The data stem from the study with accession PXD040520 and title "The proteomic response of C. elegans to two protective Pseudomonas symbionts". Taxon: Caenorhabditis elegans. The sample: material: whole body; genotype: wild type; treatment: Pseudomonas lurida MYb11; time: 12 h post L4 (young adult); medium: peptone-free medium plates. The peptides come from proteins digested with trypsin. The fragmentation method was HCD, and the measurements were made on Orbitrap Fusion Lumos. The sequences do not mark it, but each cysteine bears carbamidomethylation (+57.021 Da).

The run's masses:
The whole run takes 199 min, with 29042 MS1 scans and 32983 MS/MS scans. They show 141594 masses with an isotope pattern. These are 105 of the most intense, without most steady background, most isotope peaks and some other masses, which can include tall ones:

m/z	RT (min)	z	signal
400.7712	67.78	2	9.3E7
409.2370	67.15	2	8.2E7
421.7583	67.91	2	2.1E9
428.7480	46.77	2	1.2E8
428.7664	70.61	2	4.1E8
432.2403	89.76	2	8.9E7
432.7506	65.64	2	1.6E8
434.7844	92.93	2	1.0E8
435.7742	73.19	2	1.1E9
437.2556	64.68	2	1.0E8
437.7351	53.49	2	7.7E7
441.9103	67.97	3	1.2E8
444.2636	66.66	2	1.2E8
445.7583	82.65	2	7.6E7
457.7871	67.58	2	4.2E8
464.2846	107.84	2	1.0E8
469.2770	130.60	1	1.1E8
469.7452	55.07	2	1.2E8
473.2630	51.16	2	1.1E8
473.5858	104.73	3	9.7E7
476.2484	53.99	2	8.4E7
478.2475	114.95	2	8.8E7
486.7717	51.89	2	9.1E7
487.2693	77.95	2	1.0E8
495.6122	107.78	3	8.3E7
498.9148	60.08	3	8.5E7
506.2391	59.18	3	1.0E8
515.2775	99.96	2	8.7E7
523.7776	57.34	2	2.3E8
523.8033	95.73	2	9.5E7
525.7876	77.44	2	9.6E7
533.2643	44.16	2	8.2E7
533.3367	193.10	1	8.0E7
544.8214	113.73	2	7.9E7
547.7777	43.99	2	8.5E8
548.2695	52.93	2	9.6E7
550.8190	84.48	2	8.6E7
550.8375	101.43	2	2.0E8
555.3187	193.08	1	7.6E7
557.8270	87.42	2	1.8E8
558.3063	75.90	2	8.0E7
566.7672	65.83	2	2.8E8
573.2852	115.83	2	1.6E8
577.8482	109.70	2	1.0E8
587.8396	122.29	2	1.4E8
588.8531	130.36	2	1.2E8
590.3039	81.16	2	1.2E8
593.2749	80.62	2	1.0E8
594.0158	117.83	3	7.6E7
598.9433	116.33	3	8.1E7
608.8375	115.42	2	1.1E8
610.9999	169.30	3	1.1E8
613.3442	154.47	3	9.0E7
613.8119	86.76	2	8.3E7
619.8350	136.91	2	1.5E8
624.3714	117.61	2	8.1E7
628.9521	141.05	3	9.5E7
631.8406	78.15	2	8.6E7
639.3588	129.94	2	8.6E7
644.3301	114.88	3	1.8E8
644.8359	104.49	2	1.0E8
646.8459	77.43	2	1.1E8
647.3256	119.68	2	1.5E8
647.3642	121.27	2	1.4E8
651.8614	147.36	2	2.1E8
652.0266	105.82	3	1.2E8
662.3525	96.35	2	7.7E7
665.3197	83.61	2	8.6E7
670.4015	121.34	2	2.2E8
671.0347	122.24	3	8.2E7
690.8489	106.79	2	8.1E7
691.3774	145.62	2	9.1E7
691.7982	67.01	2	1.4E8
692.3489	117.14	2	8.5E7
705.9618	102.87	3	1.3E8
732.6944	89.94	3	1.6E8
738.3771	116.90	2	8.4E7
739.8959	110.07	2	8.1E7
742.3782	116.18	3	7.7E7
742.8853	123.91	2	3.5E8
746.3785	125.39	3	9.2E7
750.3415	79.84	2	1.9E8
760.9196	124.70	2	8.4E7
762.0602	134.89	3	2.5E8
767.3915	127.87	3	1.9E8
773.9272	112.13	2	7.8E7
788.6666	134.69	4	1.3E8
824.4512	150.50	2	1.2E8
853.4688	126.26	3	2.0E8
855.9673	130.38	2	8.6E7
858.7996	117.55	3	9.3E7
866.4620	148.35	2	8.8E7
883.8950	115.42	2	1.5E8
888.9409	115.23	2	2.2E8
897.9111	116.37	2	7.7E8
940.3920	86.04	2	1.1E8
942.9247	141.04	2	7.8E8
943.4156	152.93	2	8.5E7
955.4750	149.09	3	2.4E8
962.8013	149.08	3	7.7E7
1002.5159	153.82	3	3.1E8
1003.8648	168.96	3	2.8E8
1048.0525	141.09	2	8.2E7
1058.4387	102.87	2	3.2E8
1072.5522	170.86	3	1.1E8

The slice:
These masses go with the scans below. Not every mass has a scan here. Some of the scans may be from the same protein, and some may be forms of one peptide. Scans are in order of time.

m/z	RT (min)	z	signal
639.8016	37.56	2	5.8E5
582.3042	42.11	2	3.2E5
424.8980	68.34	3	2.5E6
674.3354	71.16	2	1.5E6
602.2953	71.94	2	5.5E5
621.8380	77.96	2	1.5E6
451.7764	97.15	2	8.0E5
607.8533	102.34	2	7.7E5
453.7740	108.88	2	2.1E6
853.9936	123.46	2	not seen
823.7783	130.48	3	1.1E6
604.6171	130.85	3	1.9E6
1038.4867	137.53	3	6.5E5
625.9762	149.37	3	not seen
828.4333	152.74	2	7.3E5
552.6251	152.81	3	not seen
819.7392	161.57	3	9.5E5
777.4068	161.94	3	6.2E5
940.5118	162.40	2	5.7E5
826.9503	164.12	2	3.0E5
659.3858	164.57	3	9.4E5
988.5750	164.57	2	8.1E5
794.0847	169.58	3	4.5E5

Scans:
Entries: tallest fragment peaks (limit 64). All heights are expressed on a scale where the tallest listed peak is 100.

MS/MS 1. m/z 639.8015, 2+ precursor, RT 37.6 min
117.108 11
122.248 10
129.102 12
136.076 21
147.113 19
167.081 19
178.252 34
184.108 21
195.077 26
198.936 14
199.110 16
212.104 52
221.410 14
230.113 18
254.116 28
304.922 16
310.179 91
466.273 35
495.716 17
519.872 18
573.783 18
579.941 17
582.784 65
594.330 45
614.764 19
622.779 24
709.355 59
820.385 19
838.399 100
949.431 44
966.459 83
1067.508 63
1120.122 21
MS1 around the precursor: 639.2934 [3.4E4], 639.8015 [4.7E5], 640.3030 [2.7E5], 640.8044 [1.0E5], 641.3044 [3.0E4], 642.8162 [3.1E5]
Proposed peptide: NPTQEDQGVYK
Estimated confidence: 99%
Ion assignments: y1-18 at 129.102, immonium Y at 136.076, y1 at 147.113, a2 at 184.108, b2-17 at 195.077, int. PT at 199.110, b2 at 212.104, y2 at 310.179, y4 at 466.273, y10-18^2+ at 573.783, y10^2+ at 582.784, y5 at 594.330, y6 at 709.355, y7-18 at 820.385, y7 at 838.399, y8-17 at 949.431, y8 at 966.459, y9 at 1067.508

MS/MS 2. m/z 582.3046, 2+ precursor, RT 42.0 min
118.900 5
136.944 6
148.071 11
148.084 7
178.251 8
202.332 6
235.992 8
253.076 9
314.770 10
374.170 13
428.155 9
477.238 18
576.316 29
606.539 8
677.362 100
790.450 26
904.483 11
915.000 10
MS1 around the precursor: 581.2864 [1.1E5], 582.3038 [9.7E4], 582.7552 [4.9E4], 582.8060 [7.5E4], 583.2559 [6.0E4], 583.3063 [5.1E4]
Proposed peptide: TGTNITVTNSR
Estimated confidence: 99%
Ion assignments: b4 at 374.170, y5 at 576.316, y6 at 677.362, y7 at 790.450, y8 at 904.483

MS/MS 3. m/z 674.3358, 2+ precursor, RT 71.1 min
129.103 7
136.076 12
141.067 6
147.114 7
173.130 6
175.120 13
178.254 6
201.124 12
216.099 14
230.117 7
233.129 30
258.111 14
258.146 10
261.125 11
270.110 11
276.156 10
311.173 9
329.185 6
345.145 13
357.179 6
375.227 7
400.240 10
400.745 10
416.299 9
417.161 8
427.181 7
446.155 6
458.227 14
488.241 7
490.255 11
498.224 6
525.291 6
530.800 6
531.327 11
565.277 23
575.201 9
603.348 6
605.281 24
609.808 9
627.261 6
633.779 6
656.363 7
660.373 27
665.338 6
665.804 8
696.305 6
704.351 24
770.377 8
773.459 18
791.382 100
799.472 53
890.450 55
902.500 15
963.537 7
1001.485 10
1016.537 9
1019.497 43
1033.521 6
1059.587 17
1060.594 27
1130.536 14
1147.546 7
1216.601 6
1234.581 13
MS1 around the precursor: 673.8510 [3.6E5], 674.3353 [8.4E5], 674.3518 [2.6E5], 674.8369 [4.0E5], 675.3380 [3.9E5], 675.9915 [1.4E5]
Proposed peptide: LSQEVSVDDVEK
Estimated confidence: 99%
Ion assignments: y1-18 at 129.103, y1 at 147.114, a2 at 173.130, b2 at 201.124, int. SQ at 216.099, int. QE-28 at 230.117, int. QE at 258.111, y2-18 at 258.146, y2 at 276.156, b3-18 at 311.173, b3 at 329.185, int. SQE at 345.145, int. QEV at 357.179, y3 at 375.227, int. SVDD at 417.161, b4 at 458.227, y4 at 490.255, y10-18^2+ at 565.277, y5 at 605.281, precursor-18^2+ at 665.338, y6 at 704.351, y7 at 791.382, y8 at 890.450, y9-18 at 1001.485, y9 at 1019.497, y10-17 at 1130.536, y10 at 1147.546, y11 at 1234.581

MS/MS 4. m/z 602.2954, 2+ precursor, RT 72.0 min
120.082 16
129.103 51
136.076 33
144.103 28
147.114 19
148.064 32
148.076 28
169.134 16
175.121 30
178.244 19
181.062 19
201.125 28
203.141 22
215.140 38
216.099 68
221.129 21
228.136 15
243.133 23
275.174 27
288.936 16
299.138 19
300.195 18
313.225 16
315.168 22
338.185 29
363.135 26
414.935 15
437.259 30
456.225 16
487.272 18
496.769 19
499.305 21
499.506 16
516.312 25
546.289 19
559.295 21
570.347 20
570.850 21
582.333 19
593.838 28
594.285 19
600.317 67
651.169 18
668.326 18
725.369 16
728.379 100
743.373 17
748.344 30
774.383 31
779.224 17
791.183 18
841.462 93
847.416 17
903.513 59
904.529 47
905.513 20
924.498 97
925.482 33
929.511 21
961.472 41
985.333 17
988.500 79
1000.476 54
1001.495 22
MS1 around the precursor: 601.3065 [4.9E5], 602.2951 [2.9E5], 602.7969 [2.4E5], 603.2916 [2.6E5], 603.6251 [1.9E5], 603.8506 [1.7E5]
Proposed peptide: SQM(ox)LQYVYR
Estimated confidence: 99%
Ion assignments: immonium Y at 136.076, y1 at 175.121, b2 at 216.099, b3-64 at 299.138, y2 at 338.185, b3 at 363.135, y3 at 437.259, y4 at 600.317, y5 at 728.379, y6 at 841.462, y7-64 at 924.498, y7 at 988.500

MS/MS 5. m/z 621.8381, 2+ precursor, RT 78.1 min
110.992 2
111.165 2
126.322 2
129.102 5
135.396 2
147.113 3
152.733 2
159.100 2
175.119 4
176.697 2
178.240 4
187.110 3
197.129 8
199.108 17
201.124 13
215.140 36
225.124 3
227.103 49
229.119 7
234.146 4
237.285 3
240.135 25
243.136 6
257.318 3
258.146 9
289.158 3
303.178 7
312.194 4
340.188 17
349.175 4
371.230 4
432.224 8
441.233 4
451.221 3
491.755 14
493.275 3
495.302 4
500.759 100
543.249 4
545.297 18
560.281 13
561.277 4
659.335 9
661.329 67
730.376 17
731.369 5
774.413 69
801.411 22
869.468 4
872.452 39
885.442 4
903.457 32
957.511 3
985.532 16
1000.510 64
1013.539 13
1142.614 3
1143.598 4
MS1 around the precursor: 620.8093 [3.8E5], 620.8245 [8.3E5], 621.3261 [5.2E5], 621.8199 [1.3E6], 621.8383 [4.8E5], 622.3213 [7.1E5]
Proposed peptide: ASVLAAANPVDSK
Estimated confidence: 99%
Ion assignments: y1-18 at 129.102, y1 at 147.113, y2 at 234.146, b3-18 at 240.135, b3 at 258.146, y3 at 349.175, b4 at 371.230, y10^2+ at 493.275, b6-18 at 495.302, y5 at 545.297, y6 at 659.335, y7 at 730.376, y8 at 801.411, y9 at 872.452, y10 at 985.532
Apparently also in the isolation window: ELPEITQEGAR (2+), giving y1 at 175.119, b2 at 243.136, y3 at 303.178, b3 at 340.188, y4 at 432.224, y5 at 560.281, y6 at 661.329, y7 at 774.413, y8 at 903.457, y9 at 1000.510

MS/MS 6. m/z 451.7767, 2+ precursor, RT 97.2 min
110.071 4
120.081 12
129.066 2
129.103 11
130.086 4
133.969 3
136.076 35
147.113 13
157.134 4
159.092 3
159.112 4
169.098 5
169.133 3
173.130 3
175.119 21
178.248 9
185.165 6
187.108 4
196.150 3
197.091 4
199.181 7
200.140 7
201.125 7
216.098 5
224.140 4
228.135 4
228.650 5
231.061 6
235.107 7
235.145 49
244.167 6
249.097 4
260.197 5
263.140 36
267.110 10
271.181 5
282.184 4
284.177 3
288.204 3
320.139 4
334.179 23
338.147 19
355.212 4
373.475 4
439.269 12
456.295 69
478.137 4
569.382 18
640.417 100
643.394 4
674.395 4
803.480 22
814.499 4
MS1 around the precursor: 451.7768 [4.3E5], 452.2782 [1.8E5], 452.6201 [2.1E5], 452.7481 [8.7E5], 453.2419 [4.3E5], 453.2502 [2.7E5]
Proposed peptide: VYAIPAIR
Estimated confidence: 99%
Ion assignments: immonium Y at 136.076, int. PA at 169.098, y1 at 175.119, y4^2+ at 228.650, int. YA at 235.107, a2 at 235.145, b2 at 263.140, int. AIP at 282.184, y2 at 288.204, b3 at 334.179, y4-17 at 439.269, y4 at 456.295, y5 at 569.382, y6 at 640.417, y7 at 803.480

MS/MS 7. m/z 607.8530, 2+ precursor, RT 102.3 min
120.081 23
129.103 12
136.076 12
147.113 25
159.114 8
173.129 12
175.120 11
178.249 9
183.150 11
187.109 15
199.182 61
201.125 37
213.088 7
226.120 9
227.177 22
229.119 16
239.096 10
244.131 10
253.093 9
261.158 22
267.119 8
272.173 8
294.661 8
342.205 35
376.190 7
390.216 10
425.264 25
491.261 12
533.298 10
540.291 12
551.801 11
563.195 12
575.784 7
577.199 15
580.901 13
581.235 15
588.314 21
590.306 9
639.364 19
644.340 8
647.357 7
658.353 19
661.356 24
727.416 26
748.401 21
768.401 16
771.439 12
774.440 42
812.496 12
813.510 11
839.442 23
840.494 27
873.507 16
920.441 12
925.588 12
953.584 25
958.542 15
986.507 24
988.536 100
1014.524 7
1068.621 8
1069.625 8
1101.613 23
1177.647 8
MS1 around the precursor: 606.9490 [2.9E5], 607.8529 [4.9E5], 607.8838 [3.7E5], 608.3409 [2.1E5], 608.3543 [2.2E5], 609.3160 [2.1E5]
Proposed peptide: ILDVIQSEAVK
Estimated confidence: 99%
Ion assignments: y1-18 at 129.103, y1 at 147.113, a2 at 199.182, b2 at 227.177, b3 at 342.205, y5 at 533.298, y6 at 661.356, y7 at 774.440, y8 at 873.507, y9 at 988.536, y10 at 1101.613

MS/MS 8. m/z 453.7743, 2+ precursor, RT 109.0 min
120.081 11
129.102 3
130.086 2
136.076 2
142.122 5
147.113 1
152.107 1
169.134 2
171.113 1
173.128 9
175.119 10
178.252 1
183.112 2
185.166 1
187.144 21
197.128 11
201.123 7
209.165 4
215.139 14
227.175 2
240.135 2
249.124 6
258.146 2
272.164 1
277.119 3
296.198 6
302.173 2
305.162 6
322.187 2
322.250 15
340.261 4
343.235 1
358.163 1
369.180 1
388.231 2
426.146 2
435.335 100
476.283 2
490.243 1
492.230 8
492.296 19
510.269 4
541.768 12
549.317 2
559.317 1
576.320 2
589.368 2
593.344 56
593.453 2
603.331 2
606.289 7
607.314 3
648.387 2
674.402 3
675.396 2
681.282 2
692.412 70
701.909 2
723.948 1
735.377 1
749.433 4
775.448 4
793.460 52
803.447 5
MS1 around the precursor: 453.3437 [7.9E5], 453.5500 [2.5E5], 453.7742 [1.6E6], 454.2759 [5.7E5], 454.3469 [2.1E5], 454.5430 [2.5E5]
Proposed peptide: ITVTGIFR
Estimated confidence: 99%
Ion assignments: immonium F at 120.081, int. GI at 171.113, int. TV-28 at 173.128, y1 at 175.119, int. TV-18 at 183.112, a2 at 187.144, b2-18 at 197.128, int. TV at 201.123, b2 at 215.139, int. VTG-18 at 240.135, int. VTG at 258.146, int. TGI at 272.164, b3-18 at 296.198, int. TVT at 302.173, y2-17 at 305.162, y2 at 322.187, y7-18^2+ at 388.231, y4 at 492.296, y5-17 at 576.320, y5 at 593.344, y6-18 at 674.402, y6-17 at 675.396, y6 at 692.412, y7-18 at 775.448, y7 at 793.460

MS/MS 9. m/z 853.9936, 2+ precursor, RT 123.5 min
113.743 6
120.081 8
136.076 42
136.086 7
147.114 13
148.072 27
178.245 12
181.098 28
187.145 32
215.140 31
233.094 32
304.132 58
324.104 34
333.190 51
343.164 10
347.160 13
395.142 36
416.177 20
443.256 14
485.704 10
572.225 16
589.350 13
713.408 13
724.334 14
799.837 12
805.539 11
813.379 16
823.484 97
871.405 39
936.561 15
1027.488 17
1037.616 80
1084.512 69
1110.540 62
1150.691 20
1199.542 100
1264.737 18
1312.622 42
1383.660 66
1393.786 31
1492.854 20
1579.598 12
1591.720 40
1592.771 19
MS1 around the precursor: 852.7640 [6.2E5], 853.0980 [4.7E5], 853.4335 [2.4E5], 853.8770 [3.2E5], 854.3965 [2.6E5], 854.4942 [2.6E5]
Proposed peptide: TIVENITLPHTLLSR
Estimated confidence: 99%
Ion assignments: a2 at 187.145, b2 at 215.140, int. VEN at 343.164, b4 at 443.256, y7 at 823.484, y8 at 936.561, y9 at 1037.616, y10 at 1150.691, y11 at 1264.737, y12 at 1393.786, y13 at 1492.854

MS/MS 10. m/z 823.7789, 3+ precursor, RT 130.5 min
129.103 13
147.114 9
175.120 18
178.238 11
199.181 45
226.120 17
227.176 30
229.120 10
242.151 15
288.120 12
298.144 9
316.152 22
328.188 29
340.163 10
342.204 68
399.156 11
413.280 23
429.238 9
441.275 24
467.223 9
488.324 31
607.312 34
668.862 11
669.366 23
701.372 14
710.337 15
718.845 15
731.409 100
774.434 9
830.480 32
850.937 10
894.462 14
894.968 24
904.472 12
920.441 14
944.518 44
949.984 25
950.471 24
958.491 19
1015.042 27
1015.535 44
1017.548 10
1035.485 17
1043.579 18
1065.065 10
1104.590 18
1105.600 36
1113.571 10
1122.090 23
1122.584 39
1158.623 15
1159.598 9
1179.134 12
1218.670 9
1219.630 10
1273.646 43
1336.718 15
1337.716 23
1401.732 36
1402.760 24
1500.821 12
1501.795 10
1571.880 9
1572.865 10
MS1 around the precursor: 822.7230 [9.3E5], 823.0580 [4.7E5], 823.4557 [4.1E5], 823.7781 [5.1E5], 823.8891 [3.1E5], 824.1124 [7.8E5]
Against scan 7, the neutral mass is about 1254.62 Da heavier. Shared peaks include that scan's b2 and b3. Moved by the same mass: scan 7's y1 to 1401.732 (y13 here).
Proposed peptide: ILDVIQSEAVKDDVNVGADTVLR
Estimated confidence: 99%
Ion assignments: y1 at 175.120, a2 at 199.181, b2 at 227.176, int. LD at 229.120, int. IQ at 242.151, int. SEA at 288.120, int. DTV at 316.152, int. LDV at 328.188, b3 at 342.204, a4 at 413.280, int. DTVL at 429.238, b4 at 441.275, y4 at 488.324, y13^2+ at 701.372, y7 at 731.409, y8 at 830.480, y16^2+ at 850.937, y17^2+ at 894.462, y17^2+ 13C at 894.968, y9 at 944.518, y18-17^2+ at 949.984, y18^2+ at 958.491, y19^2+ at 1015.042, y19^2+ 13C at 1015.535, y10 at 1043.579, y21-17^2+ at 1113.571, y21^2+ at 1122.090, y21^2+ 13C at 1122.584, y11 at 1158.623, y12 at 1273.646, y13 at 1401.732, y14 at 1500.821

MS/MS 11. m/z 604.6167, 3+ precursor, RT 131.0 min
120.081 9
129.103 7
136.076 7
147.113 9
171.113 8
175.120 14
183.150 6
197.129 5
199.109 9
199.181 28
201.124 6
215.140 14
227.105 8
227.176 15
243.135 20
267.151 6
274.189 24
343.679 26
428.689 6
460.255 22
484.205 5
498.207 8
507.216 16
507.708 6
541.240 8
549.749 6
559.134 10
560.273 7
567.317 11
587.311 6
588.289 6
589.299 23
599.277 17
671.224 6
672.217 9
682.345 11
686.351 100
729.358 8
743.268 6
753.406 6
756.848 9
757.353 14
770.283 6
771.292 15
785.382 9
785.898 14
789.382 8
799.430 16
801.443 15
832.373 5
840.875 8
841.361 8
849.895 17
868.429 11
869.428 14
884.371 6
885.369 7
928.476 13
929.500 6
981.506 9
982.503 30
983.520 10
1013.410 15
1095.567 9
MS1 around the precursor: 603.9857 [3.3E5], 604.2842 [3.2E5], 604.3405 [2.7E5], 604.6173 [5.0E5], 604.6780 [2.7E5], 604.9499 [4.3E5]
Proposed peptide: no confident match

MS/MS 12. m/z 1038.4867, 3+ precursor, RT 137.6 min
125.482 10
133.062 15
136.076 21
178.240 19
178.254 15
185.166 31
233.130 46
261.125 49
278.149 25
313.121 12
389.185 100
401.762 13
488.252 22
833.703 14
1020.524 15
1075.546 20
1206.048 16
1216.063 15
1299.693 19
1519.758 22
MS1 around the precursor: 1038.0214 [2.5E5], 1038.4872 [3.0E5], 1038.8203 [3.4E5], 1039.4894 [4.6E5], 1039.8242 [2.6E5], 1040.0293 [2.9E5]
Proposed peptide: unidentified

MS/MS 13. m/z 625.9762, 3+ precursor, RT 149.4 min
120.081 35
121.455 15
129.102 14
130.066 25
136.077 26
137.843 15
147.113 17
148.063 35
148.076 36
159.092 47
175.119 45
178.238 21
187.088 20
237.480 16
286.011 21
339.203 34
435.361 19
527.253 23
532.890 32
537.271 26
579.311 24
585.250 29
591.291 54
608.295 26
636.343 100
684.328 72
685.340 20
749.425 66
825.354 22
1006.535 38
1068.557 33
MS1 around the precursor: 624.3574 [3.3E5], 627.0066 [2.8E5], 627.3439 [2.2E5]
Proposed peptide: TPEEQVWADAIVDQFK
Estimated confidence: 90%
Ion assignments: immonium F at 120.081, y1-18 at 129.102, y1 at 147.113, immonium W at 159.092, y4 at 537.271, b5 at 585.250, y5 at 636.343, b6 at 684.328, y6 at 749.425, y9 at 1006.535

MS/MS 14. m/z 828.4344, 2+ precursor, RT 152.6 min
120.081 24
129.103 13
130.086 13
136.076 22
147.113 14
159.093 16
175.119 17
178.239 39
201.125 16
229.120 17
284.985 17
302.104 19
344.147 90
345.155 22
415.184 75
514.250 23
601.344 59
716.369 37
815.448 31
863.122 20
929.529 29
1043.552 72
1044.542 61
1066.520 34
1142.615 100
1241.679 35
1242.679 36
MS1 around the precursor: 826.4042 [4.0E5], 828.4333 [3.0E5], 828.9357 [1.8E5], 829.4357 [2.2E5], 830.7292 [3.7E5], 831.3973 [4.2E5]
Proposed peptide: DDLAVVDLVDIAQNR
Estimated confidence: 98%
Ion assignments: y1 at 175.119, int. DL-28 at 201.125, int. DL at 229.120, b3 at 344.147, b4 at 415.184, b5 at 514.250, y5 at 601.344, y6 at 716.369, y7 at 815.448, y9 at 1043.552, y10 at 1142.615, y11 at 1241.679, y11 13C at 1242.679

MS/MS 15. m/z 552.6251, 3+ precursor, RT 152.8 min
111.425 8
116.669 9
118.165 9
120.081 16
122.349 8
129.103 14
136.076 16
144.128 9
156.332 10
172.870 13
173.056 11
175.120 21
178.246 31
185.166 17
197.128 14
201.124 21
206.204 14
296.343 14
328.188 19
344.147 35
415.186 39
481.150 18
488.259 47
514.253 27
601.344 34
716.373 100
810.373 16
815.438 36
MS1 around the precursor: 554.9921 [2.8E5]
Same neutral mass as scan 14, in a different charge state and at about the same time. Shared peaks include scan 14's b3, b4, b5, y1, y5, y6 and y7.
Proposed peptide: DDLAVVDLVDIAQNR
Estimated confidence: 99%
Ion assignments: y1 at 175.120, int. VDL at 328.188, b3 at 344.147, b4 at 415.186, y4 at 488.259, b5 at 514.253, y5 at 601.344, y6 at 716.373, y7 at 815.438

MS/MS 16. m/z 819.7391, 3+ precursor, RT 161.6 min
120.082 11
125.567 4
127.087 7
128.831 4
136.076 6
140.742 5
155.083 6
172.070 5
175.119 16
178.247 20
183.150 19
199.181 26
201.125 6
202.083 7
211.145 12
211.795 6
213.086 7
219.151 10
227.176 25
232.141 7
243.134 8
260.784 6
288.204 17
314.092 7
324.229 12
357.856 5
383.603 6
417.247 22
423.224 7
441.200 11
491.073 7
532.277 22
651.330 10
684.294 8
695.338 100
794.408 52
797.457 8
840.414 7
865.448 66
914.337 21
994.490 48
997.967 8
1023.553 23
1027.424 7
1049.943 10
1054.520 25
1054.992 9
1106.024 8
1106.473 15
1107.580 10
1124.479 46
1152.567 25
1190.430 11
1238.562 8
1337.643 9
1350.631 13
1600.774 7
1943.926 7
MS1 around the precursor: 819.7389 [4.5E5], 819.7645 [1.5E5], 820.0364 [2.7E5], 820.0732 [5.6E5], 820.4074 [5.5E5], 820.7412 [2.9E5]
Proposed peptide: IIPLPDLDNEDDLEAVYDEIR
Estimated confidence: 99%
Ion assignments: immonium Y at 136.076, y1 at 175.119, int. IP-28 at 183.150, a2 at 199.181, int. IP at 211.145, int. PD at 213.086, b2 at 227.176, int. LE at 243.134, y2 at 288.204, b3 at 324.229, y3 at 417.247, int. PLPD at 423.224, int. PDLD at 441.200, y4 at 532.277, y5 at 695.338, y6 at 794.408, y7 at 865.448, y8 at 994.490, y9 at 1107.580

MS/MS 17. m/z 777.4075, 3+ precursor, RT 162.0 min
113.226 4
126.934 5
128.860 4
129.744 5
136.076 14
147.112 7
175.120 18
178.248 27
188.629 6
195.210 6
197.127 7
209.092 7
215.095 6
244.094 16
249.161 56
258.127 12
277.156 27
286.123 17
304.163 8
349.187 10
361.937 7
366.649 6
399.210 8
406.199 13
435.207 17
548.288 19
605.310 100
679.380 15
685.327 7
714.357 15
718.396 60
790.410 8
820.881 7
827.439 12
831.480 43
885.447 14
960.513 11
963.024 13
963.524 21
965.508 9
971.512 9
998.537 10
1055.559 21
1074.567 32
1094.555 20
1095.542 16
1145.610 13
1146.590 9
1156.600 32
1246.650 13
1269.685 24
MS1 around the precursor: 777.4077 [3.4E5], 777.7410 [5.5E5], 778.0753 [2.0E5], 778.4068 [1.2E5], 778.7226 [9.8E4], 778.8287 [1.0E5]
Proposed peptide: YIEPPGGISGLTANELLGLMER
Estimated confidence: 99%
Ion assignments: immonium Y at 136.076, y1 at 175.120, int. NE at 244.094, a2 at 249.161, b2 at 277.156, y2 at 304.163, b3 at 406.199, y3 at 435.207, y4 at 548.288, y5 at 605.310, b7 at 714.357, y6 at 718.396, b8 at 827.439, y7 at 831.480, y8 at 960.513, y19^2+ at 963.024, y19^2+ 13C at 963.524, y9 at 1074.567, y10 at 1145.610, y11 at 1246.650

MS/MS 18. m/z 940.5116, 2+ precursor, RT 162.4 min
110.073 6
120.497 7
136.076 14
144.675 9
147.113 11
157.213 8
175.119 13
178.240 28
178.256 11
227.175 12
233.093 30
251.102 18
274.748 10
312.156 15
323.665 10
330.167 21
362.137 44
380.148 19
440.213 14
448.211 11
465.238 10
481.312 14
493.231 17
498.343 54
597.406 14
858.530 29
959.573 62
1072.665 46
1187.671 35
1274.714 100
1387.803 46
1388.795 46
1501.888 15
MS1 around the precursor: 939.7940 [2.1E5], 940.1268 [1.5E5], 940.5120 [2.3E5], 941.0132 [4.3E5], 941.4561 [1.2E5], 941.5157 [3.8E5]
Proposed peptide: YSELLSDITFNVPILR
Estimated confidence: 99%
Ion assignments: immonium Y at 136.076, y1 at 175.119, int. LL at 227.175, b2-18 at 233.093, b2 at 251.102, int. SEL-18 at 312.156, int. SEL at 330.167, b3-18 at 362.137, b3 at 380.148, a4 at 465.238, y4-17 at 481.312, b4 at 493.231, y4 at 498.343, y5 at 597.406, y7 at 858.530, y8 at 959.573, y9 at 1072.665, y10 at 1187.671, y11 at 1274.714, y12 at 1387.803, y12 13C at 1388.795

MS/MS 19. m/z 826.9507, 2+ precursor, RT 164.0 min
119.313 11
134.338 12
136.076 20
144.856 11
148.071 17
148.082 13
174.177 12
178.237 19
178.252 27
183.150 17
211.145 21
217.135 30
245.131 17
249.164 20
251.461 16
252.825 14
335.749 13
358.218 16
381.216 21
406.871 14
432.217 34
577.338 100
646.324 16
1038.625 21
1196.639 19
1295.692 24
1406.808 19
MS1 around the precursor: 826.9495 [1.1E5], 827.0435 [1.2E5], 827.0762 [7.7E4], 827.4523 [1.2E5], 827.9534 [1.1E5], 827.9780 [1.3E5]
Proposed peptide: FPLVDLDYIPVFSK
Estimated confidence: 90%
Ion assignments: immonium Y at 136.076, int. PL-28 at 183.150, int. PL at 211.145, a2 at 217.135, b2 at 245.131, b3 at 358.218, y3 at 381.216, y5 at 577.338, y10 at 1196.639, y11 at 1295.692

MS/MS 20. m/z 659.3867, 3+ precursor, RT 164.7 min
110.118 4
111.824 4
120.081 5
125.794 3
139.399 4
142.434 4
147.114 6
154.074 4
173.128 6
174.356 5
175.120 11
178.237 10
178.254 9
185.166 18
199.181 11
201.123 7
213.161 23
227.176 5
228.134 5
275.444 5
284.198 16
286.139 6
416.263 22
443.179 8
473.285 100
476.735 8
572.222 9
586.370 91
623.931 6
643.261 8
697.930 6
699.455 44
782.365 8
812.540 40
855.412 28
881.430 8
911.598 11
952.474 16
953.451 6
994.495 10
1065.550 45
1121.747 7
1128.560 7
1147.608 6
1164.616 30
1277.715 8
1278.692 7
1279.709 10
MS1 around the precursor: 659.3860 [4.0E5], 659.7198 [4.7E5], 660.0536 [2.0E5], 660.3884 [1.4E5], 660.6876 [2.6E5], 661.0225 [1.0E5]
Proposed peptide: LVAPETDEPLVLIIGGIAR
Estimated confidence: 99%
Ion assignments: y1 at 175.120, a2 at 185.166, int. LI-28 at 199.181, b2 at 213.161, int. LI at 227.176, int. IGG at 228.134, b3 at 284.198, y4 at 416.263, int. PETD at 443.179, y5 at 473.285, int. PETDE at 572.222, y6 at 586.370, y7 at 699.455, y8 at 812.540, b8 at 855.412, b9 at 952.474, b10 at 1065.550, y11 at 1121.747, b11 at 1164.616, b12 at 1277.715

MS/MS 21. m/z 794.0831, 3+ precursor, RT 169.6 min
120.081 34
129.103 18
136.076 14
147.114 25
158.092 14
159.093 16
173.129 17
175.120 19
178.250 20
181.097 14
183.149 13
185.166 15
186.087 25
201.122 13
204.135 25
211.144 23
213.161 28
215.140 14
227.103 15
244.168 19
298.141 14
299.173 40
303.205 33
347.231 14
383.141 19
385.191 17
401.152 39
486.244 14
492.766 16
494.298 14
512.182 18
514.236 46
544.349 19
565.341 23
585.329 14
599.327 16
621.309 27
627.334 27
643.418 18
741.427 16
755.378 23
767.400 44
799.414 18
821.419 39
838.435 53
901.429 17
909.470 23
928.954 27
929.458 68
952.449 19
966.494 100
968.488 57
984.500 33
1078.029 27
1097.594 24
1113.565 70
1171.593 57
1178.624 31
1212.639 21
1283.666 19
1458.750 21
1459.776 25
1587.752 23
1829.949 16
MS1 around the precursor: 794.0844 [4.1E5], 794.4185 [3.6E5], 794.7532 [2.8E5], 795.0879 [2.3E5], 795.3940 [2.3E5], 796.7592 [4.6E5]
Proposed peptide: NALATGVVEEIAVFGAASDAFSLK
Estimated confidence: 99%
Ion assignments: immonium F at 120.081, y1-18 at 129.103, y1 at 147.114, a2 at 158.092, b2 at 186.087, b3 at 299.173, y3 at 347.231, y4 at 494.298, y5 at 565.341, y7 at 767.400, y8-17 at 821.419, y8 at 838.435, y9 at 909.470, y10 at 966.494, b10 at 984.500, b11 at 1097.594, y11 at 1113.565, y12 at 1212.639, y13 at 1283.666

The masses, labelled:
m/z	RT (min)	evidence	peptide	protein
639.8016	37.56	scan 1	NPTQEDQGVYK	oig-2
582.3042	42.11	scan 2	TGTNITVTNSR	imph-1
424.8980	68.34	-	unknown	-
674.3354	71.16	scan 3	LSQEVSVDDVEK	mcm-4
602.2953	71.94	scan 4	SQM(ox)LQYVYR	mcm-4
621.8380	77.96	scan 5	ASVLAAANPVDSK	mcm-4
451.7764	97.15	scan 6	VYAIPAIR	gst-28
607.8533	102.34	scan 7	ILDVIQSEAVK	imph-1
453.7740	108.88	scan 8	ITVTGIFR	mcm-4
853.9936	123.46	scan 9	TIVENITLPHTLLSR	mcm-4
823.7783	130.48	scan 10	ILDVIQSEAVKDDVNVGADTVLR	imph-1
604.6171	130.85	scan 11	unknown	-
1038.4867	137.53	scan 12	unknown	-
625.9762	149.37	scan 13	TPEEQVWADAIVDQFK	gst-28
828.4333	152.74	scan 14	DDLAVVDLVDIAQNR	spt-5
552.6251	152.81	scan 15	DDLAVVDLVDIAQNR	spt-5
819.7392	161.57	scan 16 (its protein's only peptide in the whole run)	IIPLPDLDNEDDLEAVYDEIR	tni-4 (rests on one peptide)
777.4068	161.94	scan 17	YIEPPGGISGLTANELLGLMER	imph-1
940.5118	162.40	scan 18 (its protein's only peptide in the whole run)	YSELLSDITFNVPILR	ges-1 (rests on one peptide)
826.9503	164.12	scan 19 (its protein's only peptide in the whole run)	FPLVDLDYIPVFSK	Histidine phosphatase family protein (Q9BL94) (rests on one peptide)
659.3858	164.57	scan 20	LVAPETDEPLVLIIGGIAR	emg-1
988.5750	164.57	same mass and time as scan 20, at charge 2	LVAPETDEPLVLIIGGIAR	emg-1
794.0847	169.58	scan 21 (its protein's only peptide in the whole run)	NALATGVVEEIAVFGAASDAFSLK	hydroxymethylglutaryl-CoA lyase (Q95XN1) (rests on one peptide)

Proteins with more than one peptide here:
- Scans 2, 7, 10 and 17: 4 peptides of K Homology domain-containing protein (imph-1, A0A8D9MHE6). These scans cover residues 214-236 and 262-294 of its 647 residues.
- Scans 3, 4, 5, 8 and 9: 5 peptides of DNA replication licensing factor mcm-4 (mcm-4, Q95XQ8). These scans cover residues 351-358, 476-484, 570-582, 588-602 and 709-720 of its 823 residues.
- Scans 6 and 13: 2 peptides of glutathione transferase (gst-28, Q9NAB2). These scans cover residues 83-98 and 191-198 of its 209 residues.